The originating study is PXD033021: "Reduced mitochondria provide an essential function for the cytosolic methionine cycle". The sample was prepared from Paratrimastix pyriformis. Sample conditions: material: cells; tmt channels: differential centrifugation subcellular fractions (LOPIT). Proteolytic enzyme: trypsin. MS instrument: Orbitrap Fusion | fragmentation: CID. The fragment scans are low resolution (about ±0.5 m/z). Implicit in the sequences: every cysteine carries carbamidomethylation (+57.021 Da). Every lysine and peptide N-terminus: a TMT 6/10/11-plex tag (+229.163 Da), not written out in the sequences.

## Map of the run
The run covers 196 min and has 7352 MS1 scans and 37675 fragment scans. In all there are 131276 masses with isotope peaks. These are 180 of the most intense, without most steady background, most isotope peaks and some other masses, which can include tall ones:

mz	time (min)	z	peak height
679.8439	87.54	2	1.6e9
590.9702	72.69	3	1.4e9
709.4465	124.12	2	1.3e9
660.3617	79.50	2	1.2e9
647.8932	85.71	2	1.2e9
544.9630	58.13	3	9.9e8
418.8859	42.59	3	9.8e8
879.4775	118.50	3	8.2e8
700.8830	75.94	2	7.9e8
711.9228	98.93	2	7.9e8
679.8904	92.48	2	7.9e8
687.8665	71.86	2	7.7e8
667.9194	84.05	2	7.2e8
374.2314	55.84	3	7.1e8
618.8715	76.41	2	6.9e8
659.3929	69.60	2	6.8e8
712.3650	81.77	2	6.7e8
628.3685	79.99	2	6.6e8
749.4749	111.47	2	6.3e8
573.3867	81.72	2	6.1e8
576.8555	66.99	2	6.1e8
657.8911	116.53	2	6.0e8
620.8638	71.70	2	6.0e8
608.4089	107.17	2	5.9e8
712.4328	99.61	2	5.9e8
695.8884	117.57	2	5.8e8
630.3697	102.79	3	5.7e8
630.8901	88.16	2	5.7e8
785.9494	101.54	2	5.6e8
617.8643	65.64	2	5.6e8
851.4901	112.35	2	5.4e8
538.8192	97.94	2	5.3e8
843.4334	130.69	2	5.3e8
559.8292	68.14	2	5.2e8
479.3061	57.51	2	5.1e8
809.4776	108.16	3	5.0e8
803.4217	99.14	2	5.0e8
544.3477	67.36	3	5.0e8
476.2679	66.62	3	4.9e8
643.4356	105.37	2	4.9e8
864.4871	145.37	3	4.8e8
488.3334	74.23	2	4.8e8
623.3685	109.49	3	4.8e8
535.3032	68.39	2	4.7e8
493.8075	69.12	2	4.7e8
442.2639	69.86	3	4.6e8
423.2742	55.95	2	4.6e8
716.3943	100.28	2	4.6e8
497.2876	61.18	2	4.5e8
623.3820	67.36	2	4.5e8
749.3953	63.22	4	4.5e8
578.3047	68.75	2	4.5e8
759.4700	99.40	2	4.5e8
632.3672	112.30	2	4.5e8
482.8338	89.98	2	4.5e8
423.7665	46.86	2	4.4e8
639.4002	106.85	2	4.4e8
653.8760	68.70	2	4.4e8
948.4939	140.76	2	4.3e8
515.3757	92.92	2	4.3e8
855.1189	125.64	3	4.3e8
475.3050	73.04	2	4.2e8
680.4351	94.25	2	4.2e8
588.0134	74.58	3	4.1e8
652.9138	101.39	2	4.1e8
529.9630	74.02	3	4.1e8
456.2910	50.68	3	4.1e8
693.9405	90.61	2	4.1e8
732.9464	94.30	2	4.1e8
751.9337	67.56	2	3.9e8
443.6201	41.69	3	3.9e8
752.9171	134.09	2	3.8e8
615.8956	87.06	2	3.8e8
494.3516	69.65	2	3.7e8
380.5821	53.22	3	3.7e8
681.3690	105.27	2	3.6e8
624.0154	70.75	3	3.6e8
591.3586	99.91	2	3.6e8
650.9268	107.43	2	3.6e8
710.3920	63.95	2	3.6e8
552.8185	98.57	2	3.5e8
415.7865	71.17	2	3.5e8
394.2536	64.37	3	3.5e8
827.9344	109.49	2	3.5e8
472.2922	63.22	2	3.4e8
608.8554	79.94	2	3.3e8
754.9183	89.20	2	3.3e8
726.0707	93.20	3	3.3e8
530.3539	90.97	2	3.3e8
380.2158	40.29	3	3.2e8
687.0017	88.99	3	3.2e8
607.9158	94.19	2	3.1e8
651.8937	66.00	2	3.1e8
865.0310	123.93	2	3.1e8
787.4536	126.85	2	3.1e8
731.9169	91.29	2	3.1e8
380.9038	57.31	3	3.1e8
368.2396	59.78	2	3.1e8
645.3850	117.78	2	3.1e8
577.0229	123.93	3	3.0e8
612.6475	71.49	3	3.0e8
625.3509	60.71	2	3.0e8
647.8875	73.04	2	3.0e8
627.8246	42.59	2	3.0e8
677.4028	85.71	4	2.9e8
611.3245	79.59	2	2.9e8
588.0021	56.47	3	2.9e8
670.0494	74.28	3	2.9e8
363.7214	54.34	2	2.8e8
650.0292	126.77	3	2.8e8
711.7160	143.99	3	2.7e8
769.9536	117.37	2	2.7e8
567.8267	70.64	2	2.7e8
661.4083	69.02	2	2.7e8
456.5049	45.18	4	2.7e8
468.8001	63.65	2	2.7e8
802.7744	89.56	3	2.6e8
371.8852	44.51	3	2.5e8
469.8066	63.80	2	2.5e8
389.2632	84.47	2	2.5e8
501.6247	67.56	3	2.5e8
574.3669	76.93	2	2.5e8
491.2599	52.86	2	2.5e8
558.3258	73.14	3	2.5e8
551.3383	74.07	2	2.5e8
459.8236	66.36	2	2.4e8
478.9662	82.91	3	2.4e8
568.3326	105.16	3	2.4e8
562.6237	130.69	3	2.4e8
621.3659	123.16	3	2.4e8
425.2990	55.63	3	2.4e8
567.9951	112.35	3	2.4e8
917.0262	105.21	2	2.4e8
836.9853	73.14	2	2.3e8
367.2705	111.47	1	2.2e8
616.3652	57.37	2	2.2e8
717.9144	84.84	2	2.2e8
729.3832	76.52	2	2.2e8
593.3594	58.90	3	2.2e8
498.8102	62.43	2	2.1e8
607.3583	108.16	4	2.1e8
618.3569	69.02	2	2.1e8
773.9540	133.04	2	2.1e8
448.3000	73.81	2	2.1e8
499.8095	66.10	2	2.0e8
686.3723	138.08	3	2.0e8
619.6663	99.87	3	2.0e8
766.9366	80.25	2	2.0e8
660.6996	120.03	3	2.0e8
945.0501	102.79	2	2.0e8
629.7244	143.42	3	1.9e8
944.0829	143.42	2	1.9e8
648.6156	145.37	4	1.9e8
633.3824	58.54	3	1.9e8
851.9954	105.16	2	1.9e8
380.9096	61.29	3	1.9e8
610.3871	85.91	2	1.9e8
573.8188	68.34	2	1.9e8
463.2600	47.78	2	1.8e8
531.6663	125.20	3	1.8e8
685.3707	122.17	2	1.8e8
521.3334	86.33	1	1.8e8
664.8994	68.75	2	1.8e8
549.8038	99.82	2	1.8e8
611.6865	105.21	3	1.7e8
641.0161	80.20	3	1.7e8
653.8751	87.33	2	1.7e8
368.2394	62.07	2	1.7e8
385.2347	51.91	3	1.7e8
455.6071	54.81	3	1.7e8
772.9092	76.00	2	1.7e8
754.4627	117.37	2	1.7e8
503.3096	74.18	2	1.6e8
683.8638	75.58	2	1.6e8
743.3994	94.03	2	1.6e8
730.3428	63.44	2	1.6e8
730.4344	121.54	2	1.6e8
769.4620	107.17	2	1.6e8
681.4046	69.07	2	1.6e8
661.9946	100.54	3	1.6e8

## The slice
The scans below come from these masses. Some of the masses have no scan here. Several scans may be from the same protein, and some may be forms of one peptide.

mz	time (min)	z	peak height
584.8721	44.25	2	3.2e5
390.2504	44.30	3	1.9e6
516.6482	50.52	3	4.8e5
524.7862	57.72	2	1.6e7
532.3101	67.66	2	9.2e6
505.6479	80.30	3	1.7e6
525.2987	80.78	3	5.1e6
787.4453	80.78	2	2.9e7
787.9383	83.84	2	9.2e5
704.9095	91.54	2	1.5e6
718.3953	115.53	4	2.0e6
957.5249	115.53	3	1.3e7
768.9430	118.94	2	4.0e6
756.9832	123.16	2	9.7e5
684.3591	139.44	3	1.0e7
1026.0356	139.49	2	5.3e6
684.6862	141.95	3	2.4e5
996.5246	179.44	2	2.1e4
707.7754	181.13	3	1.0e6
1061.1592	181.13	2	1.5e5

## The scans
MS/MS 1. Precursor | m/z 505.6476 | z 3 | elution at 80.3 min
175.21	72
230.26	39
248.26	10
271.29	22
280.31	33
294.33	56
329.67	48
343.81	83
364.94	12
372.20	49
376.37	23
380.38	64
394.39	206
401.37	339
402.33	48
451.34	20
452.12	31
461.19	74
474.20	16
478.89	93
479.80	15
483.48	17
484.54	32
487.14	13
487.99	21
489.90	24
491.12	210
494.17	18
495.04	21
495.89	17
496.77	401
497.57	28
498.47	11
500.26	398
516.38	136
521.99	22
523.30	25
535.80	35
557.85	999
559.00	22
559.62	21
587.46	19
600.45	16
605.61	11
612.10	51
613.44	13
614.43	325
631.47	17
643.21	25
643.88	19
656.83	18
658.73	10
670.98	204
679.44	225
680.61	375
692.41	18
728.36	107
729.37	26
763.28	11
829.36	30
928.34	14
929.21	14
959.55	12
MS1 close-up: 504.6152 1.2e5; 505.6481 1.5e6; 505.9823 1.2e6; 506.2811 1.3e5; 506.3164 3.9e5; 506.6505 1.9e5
Peak labels: [(175.21, "y1"), (401.37, "y3"), (516.38, "y4"), (728.36, "y6"), (829.36, "y7"), (294.33, "b1++"), (343.81, "b2++"), (394.39, "b3++"), (557.85, "b6++"), (614.43, "b7++"), (670.98, "b8++"), (271.29, "y2-NH3"), (559.62, "a1"), (402.33, "y3 isotope"), (729.37, "y6 isotope")]
Call: KVTPDDILR - near certain

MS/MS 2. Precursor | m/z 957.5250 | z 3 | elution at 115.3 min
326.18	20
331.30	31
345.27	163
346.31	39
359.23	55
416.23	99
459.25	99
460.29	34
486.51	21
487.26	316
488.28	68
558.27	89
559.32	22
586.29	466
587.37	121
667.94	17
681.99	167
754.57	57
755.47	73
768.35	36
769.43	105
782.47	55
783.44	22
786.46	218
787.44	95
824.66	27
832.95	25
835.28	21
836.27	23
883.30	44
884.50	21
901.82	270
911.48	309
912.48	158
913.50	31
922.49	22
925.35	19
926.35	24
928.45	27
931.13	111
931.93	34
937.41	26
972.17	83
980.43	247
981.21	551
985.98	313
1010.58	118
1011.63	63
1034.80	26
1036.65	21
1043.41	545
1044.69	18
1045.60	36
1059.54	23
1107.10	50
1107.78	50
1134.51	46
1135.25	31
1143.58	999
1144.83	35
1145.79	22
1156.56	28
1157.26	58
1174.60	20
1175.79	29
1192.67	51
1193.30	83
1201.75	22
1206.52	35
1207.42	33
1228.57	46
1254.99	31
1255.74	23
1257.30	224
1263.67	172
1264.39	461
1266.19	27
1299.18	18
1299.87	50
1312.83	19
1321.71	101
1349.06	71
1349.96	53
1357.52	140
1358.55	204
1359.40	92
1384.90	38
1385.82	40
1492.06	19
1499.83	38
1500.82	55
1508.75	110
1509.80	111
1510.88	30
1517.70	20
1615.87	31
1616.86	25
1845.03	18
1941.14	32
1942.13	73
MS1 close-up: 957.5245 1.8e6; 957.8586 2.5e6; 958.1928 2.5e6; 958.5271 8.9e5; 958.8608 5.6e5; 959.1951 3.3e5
Peak labels: [(345.27, "y3"), (786.46, "y7"), (1508.75, "y14"), (832.95, "y15++"), (931.13, "y17++"), (980.43, "y18++"), (1143.58, "y21++"), (1192.67, "y22++"), (359.23, "b1"), (416.23, "b2"), (487.26, "b3"), (586.29, "b4"), (782.47, "b6"), (911.48, "b7"), (1010.58, "b8"), (681.99, "b11++"), (985.98, "b17++"), (1043.41, "b18++"), (1107.10, "b19++"), (1156.56, "b20++"), (1263.67, "b22++"), (768.35, "y7-H2O"), (769.43, "y7-NH3"), (331.30, "a1"), (459.25, "a3"), (558.27, "a4"), (488.28, "b3 isotope"), (587.37, "b4 isotope"), (783.44, "b6 isotope"), (787.44, "y7 isotope"), (912.48, "b7 isotope"), (1011.63, "b8 isotope"), (1509.80, "y14 isotope")]
Call: EGAVPVEVPVRPPIANDDQVVDAVR - near certain

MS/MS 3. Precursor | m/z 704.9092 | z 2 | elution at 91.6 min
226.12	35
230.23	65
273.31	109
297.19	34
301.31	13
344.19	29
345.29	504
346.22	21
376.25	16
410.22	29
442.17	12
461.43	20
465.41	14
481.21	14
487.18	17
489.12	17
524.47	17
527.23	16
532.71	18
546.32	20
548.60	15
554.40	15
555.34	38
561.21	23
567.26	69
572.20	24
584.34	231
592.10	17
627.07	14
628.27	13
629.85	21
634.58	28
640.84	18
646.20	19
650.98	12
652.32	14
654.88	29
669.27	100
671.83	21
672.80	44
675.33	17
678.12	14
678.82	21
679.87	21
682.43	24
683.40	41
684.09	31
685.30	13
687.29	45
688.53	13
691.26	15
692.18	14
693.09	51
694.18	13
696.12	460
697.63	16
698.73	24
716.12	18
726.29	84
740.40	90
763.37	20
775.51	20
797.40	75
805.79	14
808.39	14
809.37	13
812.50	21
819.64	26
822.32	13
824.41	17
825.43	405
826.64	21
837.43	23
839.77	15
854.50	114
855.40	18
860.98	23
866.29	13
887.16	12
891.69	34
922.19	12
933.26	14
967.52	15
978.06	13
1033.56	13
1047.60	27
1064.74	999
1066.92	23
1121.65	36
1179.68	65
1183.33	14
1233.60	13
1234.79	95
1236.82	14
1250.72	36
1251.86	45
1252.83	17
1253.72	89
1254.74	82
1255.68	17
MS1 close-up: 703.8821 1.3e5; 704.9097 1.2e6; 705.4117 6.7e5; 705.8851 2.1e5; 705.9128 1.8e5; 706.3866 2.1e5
Peak labels: [(584.34, "y5"), (683.40, "y6"), (740.40, "y7"), (854.50, "y8"), (1064.74, "y10"), (345.29, "b1"), (555.34, "b3"), (669.27, "b4"), (726.29, "b5"), (825.43, "b6"), (1121.65, "b9"), (1234.79, "b10"), (567.26, "y5-NH3"), (837.43, "y8-NH3"), (1047.60, "y10-NH3"), (696.12, "precursor-H2O++"), (855.40, "y8 isotope")]
Call: DPLNGVPQAIR - near certain

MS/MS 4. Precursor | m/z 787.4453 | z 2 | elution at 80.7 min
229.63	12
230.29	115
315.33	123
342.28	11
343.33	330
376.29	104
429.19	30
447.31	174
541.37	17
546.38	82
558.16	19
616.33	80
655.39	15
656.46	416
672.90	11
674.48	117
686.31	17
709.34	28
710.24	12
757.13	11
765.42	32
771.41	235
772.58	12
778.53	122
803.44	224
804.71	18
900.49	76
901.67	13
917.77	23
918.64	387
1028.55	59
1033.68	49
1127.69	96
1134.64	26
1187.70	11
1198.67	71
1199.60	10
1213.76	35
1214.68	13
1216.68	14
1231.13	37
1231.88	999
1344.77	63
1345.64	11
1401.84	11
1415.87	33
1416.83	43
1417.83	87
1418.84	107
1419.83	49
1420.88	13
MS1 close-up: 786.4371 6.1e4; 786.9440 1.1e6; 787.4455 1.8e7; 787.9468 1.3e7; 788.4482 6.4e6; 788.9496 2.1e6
Peak labels: [(376.29, "y1"), (447.31, "y2"), (546.38, "y3"), (674.48, "y4"), (803.44, "y5"), (918.64, "y6"), (1033.68, "y7"), (1134.64, "y8"), (1231.88, "y9"), (616.33, "y9++"), (343.33, "b1"), (541.37, "b3"), (656.46, "b4"), (771.41, "b5"), (900.49, "b6"), (1028.55, "b7"), (1127.69, "b8"), (1198.67, "b9"), (1213.76, "y9-H2O"), (315.33, "a1"), (778.53, "precursor-H2O++"), (772.58, "b5 isotope"), (901.67, "b6 isotope"), (1199.60, "b9 isotope")]
Call: LPTDDEQVAK - near certain

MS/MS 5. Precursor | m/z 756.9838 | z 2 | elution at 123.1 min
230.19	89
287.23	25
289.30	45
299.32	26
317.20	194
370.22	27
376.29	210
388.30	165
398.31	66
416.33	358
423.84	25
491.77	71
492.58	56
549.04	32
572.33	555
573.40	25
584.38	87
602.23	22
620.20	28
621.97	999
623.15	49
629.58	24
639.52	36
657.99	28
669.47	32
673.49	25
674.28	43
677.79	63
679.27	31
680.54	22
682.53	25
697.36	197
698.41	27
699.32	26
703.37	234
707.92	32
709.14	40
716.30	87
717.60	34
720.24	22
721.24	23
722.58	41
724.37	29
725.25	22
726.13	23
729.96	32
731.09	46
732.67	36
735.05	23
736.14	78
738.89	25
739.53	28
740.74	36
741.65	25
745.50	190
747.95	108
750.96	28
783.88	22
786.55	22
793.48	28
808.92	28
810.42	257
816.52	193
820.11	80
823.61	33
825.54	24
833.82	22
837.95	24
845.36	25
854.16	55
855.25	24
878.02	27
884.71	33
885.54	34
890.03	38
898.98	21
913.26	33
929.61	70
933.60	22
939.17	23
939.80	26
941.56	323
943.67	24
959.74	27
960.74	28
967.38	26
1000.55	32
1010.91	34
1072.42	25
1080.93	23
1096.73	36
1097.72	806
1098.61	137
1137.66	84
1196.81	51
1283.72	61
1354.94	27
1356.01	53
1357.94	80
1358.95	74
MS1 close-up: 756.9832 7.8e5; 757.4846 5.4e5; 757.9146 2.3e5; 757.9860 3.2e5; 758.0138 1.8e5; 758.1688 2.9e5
Peak labels: [(376.29, "y1"), (572.33, "y3"), (703.37, "y4"), (816.52, "y5"), (929.61, "y6"), (1000.55, "y7"), (1097.72, "y8"), (1196.81, "y9"), (317.20, "b1"), (416.33, "b2"), (584.38, "b4"), (697.36, "b5"), (810.42, "b6"), (941.56, "b7"), (1137.66, "b9"), (398.31, "b2-H2O"), (289.30, "a1"), (388.30, "a2"), (669.47, "a5"), (747.95, "precursor-H2O++"), (573.40, "y3 isotope"), (698.41, "b5 isotope"), (1098.61, "y8 isotope")]
Call: SVPALLMPVK - near certain

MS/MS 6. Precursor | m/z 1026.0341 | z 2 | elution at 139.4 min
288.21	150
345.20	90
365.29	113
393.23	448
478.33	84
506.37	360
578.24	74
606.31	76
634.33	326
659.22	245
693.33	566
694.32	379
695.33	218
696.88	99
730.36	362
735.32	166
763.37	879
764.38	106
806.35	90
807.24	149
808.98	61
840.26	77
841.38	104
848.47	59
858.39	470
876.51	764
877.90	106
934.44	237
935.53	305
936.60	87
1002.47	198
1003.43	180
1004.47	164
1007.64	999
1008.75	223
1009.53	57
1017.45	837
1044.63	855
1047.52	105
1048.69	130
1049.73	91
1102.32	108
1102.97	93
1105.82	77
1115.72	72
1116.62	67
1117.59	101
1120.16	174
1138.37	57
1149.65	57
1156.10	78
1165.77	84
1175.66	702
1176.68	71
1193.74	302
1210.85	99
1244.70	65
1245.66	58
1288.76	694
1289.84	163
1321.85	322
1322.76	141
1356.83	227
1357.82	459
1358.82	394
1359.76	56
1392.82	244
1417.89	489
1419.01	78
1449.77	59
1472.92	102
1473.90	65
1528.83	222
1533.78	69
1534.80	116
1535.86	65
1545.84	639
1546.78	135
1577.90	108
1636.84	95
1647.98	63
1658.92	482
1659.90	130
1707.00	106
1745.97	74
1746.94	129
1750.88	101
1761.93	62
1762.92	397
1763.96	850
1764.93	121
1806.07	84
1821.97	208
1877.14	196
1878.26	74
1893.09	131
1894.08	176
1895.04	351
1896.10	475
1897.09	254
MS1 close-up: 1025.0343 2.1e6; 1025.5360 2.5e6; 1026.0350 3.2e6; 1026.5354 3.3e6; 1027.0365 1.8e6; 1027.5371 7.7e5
Peak labels: [(345.20, "y3"), (659.22, "y6"), (730.36, "y7"), (858.39, "y8"), (1044.63, "y9"), (1175.66, "y10"), (1288.76, "y11"), (1417.89, "y12"), (1545.84, "y13"), (1658.92, "y14"), (393.23, "b1"), (506.37, "b2"), (634.33, "b3"), (763.37, "b4"), (876.51, "b5"), (1007.64, "b6"), (1193.74, "b7"), (1321.85, "b8"), (1392.82, "b9"), (1449.77, "b10"), (1577.90, "b11"), (1707.00, "b12"), (1806.07, "b13"), (1877.14, "b14"), (1528.83, "y13-NH3"), (365.29, "a1"), (478.33, "a2"), (606.31, "a3"), (848.47, "a5"), (1017.45, "precursor-H2O++"), (764.38, "b4 isotope"), (1008.75, "b6 isotope"), (1289.84, "y11 isotope"), (1322.76, "b8 isotope"), (1419.01, "y12 isotope"), (1546.78, "y13 isotope"), (1659.90, "y14 isotope"), (1878.26, "b14 isotope")]
Call: YIQELMWQAGQEVAR - near certain

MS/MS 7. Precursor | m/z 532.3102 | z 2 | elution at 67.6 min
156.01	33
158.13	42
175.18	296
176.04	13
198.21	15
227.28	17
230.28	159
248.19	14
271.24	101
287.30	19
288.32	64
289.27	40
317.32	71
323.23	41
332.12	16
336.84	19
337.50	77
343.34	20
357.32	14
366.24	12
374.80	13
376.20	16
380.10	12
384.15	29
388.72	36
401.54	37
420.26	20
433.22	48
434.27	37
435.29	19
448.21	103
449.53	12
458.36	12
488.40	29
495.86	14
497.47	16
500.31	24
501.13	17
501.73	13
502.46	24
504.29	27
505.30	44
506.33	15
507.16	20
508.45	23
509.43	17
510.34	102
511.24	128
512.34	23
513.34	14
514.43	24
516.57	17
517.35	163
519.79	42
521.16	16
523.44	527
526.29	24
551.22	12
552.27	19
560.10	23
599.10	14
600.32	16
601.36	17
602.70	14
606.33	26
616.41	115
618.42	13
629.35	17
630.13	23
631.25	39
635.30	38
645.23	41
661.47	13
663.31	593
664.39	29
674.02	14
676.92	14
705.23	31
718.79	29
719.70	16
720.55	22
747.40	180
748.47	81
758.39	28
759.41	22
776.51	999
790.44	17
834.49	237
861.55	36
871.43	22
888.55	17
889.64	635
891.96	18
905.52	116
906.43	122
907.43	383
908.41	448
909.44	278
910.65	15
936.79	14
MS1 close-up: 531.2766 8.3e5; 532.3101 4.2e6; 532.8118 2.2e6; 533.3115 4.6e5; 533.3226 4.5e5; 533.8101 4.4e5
Peak labels: [(175.18, "y1"), (288.32, "y2"), (401.54, "y3"), (616.41, "y5"), (747.40, "y6"), (317.32, "b1"), (448.21, "b2"), (663.31, "b4"), (776.51, "b5"), (889.64, "b6"), (158.13, "y1-NH3"), (271.24, "y2-NH3"), (517.35, "b3-H2O"), (645.23, "b4-H2O"), (758.39, "b5-H2O"), (871.43, "b6-H2O"), (420.26, "a2"), (861.55, "a6"), (523.44, "precursor-H2O++"), (664.39, "b4 isotope"), (748.47, "y6 isotope")]
Call: SMSQIIR - likely

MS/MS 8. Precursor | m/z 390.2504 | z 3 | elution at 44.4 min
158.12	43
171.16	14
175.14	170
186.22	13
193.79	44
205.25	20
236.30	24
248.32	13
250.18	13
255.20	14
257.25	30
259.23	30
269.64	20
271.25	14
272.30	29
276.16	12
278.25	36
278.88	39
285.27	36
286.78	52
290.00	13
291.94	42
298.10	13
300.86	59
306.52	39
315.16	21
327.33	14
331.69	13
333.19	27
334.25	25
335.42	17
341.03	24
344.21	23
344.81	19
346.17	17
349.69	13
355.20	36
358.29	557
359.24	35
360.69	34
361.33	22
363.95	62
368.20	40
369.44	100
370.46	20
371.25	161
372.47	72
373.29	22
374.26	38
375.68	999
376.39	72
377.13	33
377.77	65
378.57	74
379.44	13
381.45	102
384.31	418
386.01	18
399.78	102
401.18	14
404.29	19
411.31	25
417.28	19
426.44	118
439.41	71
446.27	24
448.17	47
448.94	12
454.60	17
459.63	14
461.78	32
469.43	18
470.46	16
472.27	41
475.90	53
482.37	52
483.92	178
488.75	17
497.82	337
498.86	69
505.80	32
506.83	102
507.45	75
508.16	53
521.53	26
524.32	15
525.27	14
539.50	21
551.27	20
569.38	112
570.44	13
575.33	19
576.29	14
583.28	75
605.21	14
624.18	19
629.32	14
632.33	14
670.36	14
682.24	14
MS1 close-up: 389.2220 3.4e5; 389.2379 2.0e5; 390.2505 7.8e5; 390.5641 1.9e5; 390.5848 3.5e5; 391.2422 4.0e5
Peak labels: [(175.14, "y1"), (371.25, "y3"), (472.27, "y4"), (569.38, "y5"), (399.78, "b5++"), (497.82, "b7++"), (358.29, "a1"), (384.31, "precursor-H2O+++"), (570.44, "y5 isotope")]
Call: RLTPTPVR - near certain

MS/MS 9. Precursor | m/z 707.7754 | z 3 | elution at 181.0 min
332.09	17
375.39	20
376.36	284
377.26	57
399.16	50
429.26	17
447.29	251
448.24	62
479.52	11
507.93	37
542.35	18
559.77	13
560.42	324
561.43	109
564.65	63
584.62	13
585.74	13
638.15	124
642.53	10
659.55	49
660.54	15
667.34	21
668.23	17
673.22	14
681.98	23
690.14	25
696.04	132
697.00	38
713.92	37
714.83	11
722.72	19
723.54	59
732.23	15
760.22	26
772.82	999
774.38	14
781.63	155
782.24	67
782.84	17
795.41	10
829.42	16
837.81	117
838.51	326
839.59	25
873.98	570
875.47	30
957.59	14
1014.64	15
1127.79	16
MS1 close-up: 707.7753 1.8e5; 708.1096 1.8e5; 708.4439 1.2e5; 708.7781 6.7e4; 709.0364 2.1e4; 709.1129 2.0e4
Peak labels: [(376.36, "y1"), (447.29, "y2"), (560.42, "y3"), (659.55, "y4"), (507.93, "b8++"), (564.65, "b9++"), (638.15, "b10++"), (781.63, "b13++"), (837.81, "b14++"), (873.98, "b15++"), (772.82, "b13-H2O++"), (377.26, "y1 isotope"), (448.24, "y2 isotope"), (561.43, "y3 isotope"), (660.54, "y4 isotope")]
Call: VIAAPLYGLFSTVLAK - near certain

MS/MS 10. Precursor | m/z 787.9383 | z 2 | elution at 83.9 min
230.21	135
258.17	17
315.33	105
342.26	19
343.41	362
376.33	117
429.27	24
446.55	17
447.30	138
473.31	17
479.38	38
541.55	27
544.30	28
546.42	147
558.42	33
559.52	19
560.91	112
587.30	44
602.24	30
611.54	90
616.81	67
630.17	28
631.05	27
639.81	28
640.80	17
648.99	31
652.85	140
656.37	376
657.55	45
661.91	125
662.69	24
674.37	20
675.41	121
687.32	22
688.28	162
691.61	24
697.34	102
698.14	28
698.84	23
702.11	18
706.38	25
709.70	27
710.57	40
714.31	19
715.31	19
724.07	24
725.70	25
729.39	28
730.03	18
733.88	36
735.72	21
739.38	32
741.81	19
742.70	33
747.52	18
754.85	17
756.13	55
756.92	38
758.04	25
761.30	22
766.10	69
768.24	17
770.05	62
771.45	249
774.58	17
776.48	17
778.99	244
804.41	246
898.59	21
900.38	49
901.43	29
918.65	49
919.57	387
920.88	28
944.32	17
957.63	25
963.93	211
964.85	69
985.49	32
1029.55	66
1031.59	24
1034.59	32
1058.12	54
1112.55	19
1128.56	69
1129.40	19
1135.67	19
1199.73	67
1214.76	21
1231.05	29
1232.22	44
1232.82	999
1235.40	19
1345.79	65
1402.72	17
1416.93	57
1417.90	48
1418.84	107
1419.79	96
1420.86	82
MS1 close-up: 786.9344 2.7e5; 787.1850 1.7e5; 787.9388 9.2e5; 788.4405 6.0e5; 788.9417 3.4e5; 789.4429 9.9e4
Against scan 4, the neutral mass is about 0.99 Da heavier. Recurring here: scan 4's b1, b3, b4, b5, b6, y1, y2 and y3.
Peak labels: [(376.33, "y1"), (447.30, "y2"), (546.42, "y3"), (675.41, "y4"), (804.41, "y5"), (919.57, "y6"), (1034.59, "y7"), (1232.82, "y9"), (343.41, "b1"), (541.55, "b3"), (656.37, "b4"), (771.45, "b5"), (900.38, "b6"), (1029.55, "b7"), (1128.56, "b8"), (1199.73, "b9"), (429.27, "y2-H2O"), (1214.76, "y9-H2O"), (315.33, "a1"), (778.99, "precursor-H2O++"), (1129.40, "b8 isotope")]
Call: LPTDDEQ(deam)VAK - near certain

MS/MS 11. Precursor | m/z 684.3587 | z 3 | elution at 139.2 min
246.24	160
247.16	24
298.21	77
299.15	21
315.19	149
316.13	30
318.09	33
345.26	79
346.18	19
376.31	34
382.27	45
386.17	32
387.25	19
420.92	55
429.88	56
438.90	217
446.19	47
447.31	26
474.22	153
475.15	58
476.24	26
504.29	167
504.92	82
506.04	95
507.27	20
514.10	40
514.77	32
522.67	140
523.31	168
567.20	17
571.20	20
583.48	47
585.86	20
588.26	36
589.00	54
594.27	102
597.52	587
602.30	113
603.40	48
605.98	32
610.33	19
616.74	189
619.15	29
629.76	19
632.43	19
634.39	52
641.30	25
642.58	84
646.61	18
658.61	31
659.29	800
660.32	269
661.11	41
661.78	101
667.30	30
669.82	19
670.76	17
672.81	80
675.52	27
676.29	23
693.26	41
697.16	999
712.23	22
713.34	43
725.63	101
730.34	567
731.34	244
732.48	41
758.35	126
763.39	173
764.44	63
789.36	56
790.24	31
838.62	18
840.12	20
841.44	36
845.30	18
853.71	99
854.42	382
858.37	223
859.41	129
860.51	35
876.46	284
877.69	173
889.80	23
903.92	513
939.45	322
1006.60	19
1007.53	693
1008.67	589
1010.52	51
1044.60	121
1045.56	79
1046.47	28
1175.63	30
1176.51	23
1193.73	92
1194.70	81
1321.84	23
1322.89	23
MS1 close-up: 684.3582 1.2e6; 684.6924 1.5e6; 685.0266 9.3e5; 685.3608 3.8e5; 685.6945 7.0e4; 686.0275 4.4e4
The same neutral mass as scan 6, at another charge and at about the same time. Recurring here: scan 6's b4, b5, b6, y3, y6, y7, y8 and y9.
Peak labels: [(246.24, "y2"), (345.26, "y3"), (474.22, "y4"), (602.30, "y5"), (659.29, "y6"), (730.34, "y7"), (858.37, "y8"), (429.88, "y8++"), (1044.60, "y9"), (522.67, "y9++"), (634.39, "b3"), (763.39, "b4"), (876.46, "b5"), (438.90, "b5++"), (1007.53, "b6"), (504.29, "b6++"), (597.52, "b7++"), (661.78, "b8++"), (697.16, "b9++"), (725.63, "b10++"), (789.36, "b11++"), (854.42, "b12++"), (903.92, "b13++"), (939.45, "b14++"), (641.30, "y6-H2O"), (713.34, "y7-NH3"), (475.15, "y4 isotope"), (603.40, "y5 isotope"), (660.32, "y6 isotope"), (731.34, "y7 isotope"), (764.44, "b4 isotope"), (1045.56, "y9 isotope")]
Call: YIQELMWQAGQEVAR - near certain

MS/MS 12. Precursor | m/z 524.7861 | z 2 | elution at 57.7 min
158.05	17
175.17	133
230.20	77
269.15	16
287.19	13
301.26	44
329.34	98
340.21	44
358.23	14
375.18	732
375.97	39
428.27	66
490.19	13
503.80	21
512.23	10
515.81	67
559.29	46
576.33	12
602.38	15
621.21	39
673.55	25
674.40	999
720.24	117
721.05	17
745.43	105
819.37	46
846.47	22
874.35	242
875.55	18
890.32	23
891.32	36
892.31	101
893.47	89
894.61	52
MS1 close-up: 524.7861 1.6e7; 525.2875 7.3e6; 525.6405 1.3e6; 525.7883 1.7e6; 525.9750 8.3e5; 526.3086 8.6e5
Peak labels: [(175.17, "y1"), (375.18, "y3"), (621.21, "y5"), (720.24, "y6"), (329.34, "b1"), (428.27, "b2"), (559.29, "b3"), (674.40, "b4"), (745.43, "b5"), (874.35, "b6"), (301.26, "a1"), (846.47, "a6"), (515.81, "precursor-H2O++"), (721.05, "y6 isotope")]
Call: VVMDAER - near certain

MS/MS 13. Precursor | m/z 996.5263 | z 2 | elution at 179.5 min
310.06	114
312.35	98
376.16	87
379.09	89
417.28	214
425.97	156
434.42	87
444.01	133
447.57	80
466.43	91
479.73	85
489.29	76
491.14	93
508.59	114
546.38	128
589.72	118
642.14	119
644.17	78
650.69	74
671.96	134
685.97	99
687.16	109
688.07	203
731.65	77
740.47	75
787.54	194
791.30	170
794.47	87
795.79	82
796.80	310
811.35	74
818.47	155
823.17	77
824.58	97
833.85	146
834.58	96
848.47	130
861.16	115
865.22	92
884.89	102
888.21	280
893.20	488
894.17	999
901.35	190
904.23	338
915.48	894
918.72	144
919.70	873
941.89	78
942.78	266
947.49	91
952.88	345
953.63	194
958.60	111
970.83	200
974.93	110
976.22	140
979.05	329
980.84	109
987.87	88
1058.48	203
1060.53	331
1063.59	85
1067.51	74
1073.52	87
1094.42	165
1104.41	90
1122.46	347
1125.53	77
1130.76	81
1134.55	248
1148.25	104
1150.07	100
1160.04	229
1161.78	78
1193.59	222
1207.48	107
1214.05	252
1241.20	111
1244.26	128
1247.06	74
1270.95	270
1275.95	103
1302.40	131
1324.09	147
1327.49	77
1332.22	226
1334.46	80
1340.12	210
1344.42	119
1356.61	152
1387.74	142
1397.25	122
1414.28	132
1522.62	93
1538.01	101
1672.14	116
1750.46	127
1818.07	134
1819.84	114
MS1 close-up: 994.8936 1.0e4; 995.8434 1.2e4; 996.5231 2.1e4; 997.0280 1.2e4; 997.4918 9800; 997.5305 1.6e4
Peak labels: no ion series assigned
Call: no peptide assigned

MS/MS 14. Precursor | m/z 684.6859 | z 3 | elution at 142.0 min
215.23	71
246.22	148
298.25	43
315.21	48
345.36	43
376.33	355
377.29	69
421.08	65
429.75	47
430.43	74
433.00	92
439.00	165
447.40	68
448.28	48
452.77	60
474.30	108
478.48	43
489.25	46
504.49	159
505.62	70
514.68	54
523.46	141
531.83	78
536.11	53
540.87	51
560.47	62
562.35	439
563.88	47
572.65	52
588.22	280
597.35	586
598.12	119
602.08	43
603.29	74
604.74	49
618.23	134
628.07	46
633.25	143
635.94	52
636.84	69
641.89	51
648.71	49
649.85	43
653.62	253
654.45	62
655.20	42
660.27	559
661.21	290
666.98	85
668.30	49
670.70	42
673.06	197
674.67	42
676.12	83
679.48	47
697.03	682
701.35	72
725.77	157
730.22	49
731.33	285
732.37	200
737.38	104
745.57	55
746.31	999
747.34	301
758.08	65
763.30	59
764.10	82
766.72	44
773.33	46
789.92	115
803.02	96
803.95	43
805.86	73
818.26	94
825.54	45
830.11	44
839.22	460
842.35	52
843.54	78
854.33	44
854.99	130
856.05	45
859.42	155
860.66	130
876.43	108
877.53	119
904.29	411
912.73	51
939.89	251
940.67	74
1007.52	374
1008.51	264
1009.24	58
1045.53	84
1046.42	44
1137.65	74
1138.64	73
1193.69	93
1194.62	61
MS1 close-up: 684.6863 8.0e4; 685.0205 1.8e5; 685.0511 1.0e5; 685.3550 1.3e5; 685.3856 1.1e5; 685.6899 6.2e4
Compared with scan 11, this peptide measures about 0.98 Da heavier. The peaks in common include that scan's b6++, b7++, b9++, b10++, b13++, b14++, y2 and y4.
Peak labels: [(246.22, "y2"), (474.30, "y4"), (603.29, "y5"), (660.27, "y6"), (731.33, "y7"), (859.42, "y8"), (1045.53, "y9"), (523.46, "y9++"), (763.30, "b4"), (876.43, "b5"), (1007.52, "b6"), (504.49, "b6++"), (1193.69, "b7"), (597.35, "b7++"), (697.03, "b9++"), (725.77, "b10++"), (789.92, "b11++"), (904.29, "b13++"), (939.89, "b14++"), (746.31, "b4-NH3"), (661.21, "y6 isotope"), (747.34, "b4-NH3 isotope"), (1008.51, "b6 isotope"), (1046.42, "y9 isotope"), (1194.62, "b7 isotope")]
Call: YIQELMWQAGQ(deam)EVAR - very likely

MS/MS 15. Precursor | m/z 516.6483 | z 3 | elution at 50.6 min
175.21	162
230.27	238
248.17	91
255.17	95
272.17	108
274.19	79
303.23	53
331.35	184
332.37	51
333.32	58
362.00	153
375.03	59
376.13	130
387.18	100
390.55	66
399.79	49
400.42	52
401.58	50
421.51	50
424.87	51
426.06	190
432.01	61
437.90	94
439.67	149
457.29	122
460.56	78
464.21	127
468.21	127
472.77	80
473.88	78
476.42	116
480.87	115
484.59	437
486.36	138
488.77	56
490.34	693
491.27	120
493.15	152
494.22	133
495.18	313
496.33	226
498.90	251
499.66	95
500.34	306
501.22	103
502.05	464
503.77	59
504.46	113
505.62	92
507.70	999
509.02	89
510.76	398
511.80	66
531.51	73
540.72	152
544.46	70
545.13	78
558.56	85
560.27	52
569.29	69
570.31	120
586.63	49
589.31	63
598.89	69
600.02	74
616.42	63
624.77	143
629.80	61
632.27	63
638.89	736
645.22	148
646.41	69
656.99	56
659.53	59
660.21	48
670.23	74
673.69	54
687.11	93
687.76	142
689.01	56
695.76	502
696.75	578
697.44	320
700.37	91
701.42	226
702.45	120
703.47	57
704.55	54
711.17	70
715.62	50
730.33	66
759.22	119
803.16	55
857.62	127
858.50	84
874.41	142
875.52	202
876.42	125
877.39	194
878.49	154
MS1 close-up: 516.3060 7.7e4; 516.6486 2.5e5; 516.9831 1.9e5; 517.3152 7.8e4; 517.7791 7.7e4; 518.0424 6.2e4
Peak labels: [(175.21, "y1"), (272.17, "y2"), (468.21, "y4"), (569.29, "y5"), (399.79, "y7++"), (490.34, "b4++"), (589.31, "b6++"), (638.89, "b7++"), (687.76, "b8++"), (255.17, "y2-NH3"), (510.76, "precursor-H2O+++")]
Call: KYQTTPVPR - near certain

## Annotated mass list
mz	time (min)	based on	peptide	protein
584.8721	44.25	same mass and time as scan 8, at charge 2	RLTPTPVR	Eukaryotic translation initiation factor 2 subunit alpha (A0ABQ8UTP2)
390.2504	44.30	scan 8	RLTPTPVR	Eukaryotic translation initiation factor 2 subunit alpha (A0ABQ8UTP2)
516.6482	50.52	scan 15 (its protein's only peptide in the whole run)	KYQTTPVPR	Nitroreductase family protein (A0ABQ8UFL9) (rests on one peptide)
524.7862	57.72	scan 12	VVMDAER	Hercynylcysteine sulfoxide lyase (A0ABQ8UU57)
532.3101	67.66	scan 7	SMSQIIR (uncertain)	Eukaryotic translation initiation factor 2 subunit alpha (A0ABQ8UTP2), if the peptide is right
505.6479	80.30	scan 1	KVTPDDILR	Eukaryotic translation initiation factor 2 subunit alpha (A0ABQ8UTP2)
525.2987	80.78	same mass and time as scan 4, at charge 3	LPTDDEQVAK	Hercynylcysteine sulfoxide lyase (A0ABQ8UU57)
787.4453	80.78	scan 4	LPTDDEQVAK	Hercynylcysteine sulfoxide lyase (A0ABQ8UU57)
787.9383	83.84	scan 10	LPTDDEQ(deam)VAK	Hercynylcysteine sulfoxide lyase (A0ABQ8UU57)
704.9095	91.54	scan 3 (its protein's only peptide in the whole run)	DPLNGVPQAIR	F-box domain-containing protein (A0ABQ8UTB3) (rests on one peptide)
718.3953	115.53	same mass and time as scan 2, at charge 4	EGAVPVEVPVRPPIANDDQVVDAVR	Hercynylcysteine sulfoxide lyase (A0ABQ8UU57)
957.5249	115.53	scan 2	EGAVPVEVPVRPPIANDDQVVDAVR	Hercynylcysteine sulfoxide lyase (A0ABQ8UU57)
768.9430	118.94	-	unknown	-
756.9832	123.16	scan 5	SVPALLMPVK	Hercynylcysteine sulfoxide lyase (A0ABQ8UU57)
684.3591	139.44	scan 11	YIQELMWQAGQEVAR	Hercynylcysteine sulfoxide lyase (A0ABQ8UU57)
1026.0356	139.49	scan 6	YIQELMWQAGQEVAR	Hercynylcysteine sulfoxide lyase (A0ABQ8UU57)
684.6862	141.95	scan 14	YIQELMWQAGQ(deam)EVAR	Hercynylcysteine sulfoxide lyase (A0ABQ8UU57)
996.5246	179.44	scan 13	unknown	-
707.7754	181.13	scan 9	VIAAPLYGLFSTVLAK	Eukaryotic translation initiation factor 2 subunit alpha (A0ABQ8UTP2)
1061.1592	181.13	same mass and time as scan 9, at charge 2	VIAAPLYGLFSTVLAK	Eukaryotic translation initiation factor 2 subunit alpha (A0ABQ8UTP2)

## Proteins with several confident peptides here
- Scans 1, 8 and 9: 3 peptides of Eukaryotic translation initiation factor 2 subunit alpha (PAPYR_1925, A0ABQ8UTP2). These scans cover residues 90-98, 177-184 and 223-238 of its 348 residues. Scan 7 may belong here too.
- Scans 2, 4, 5, 6, 10, 11, 12 and 14: 5 peptides of Hercynylcysteine sulfoxide lyase (PAPYR_1008, A0ABQ8UU57). These scans cover residues 36-42, 130-154, 175-184, 327-341 and 362-371 of its 431 residues.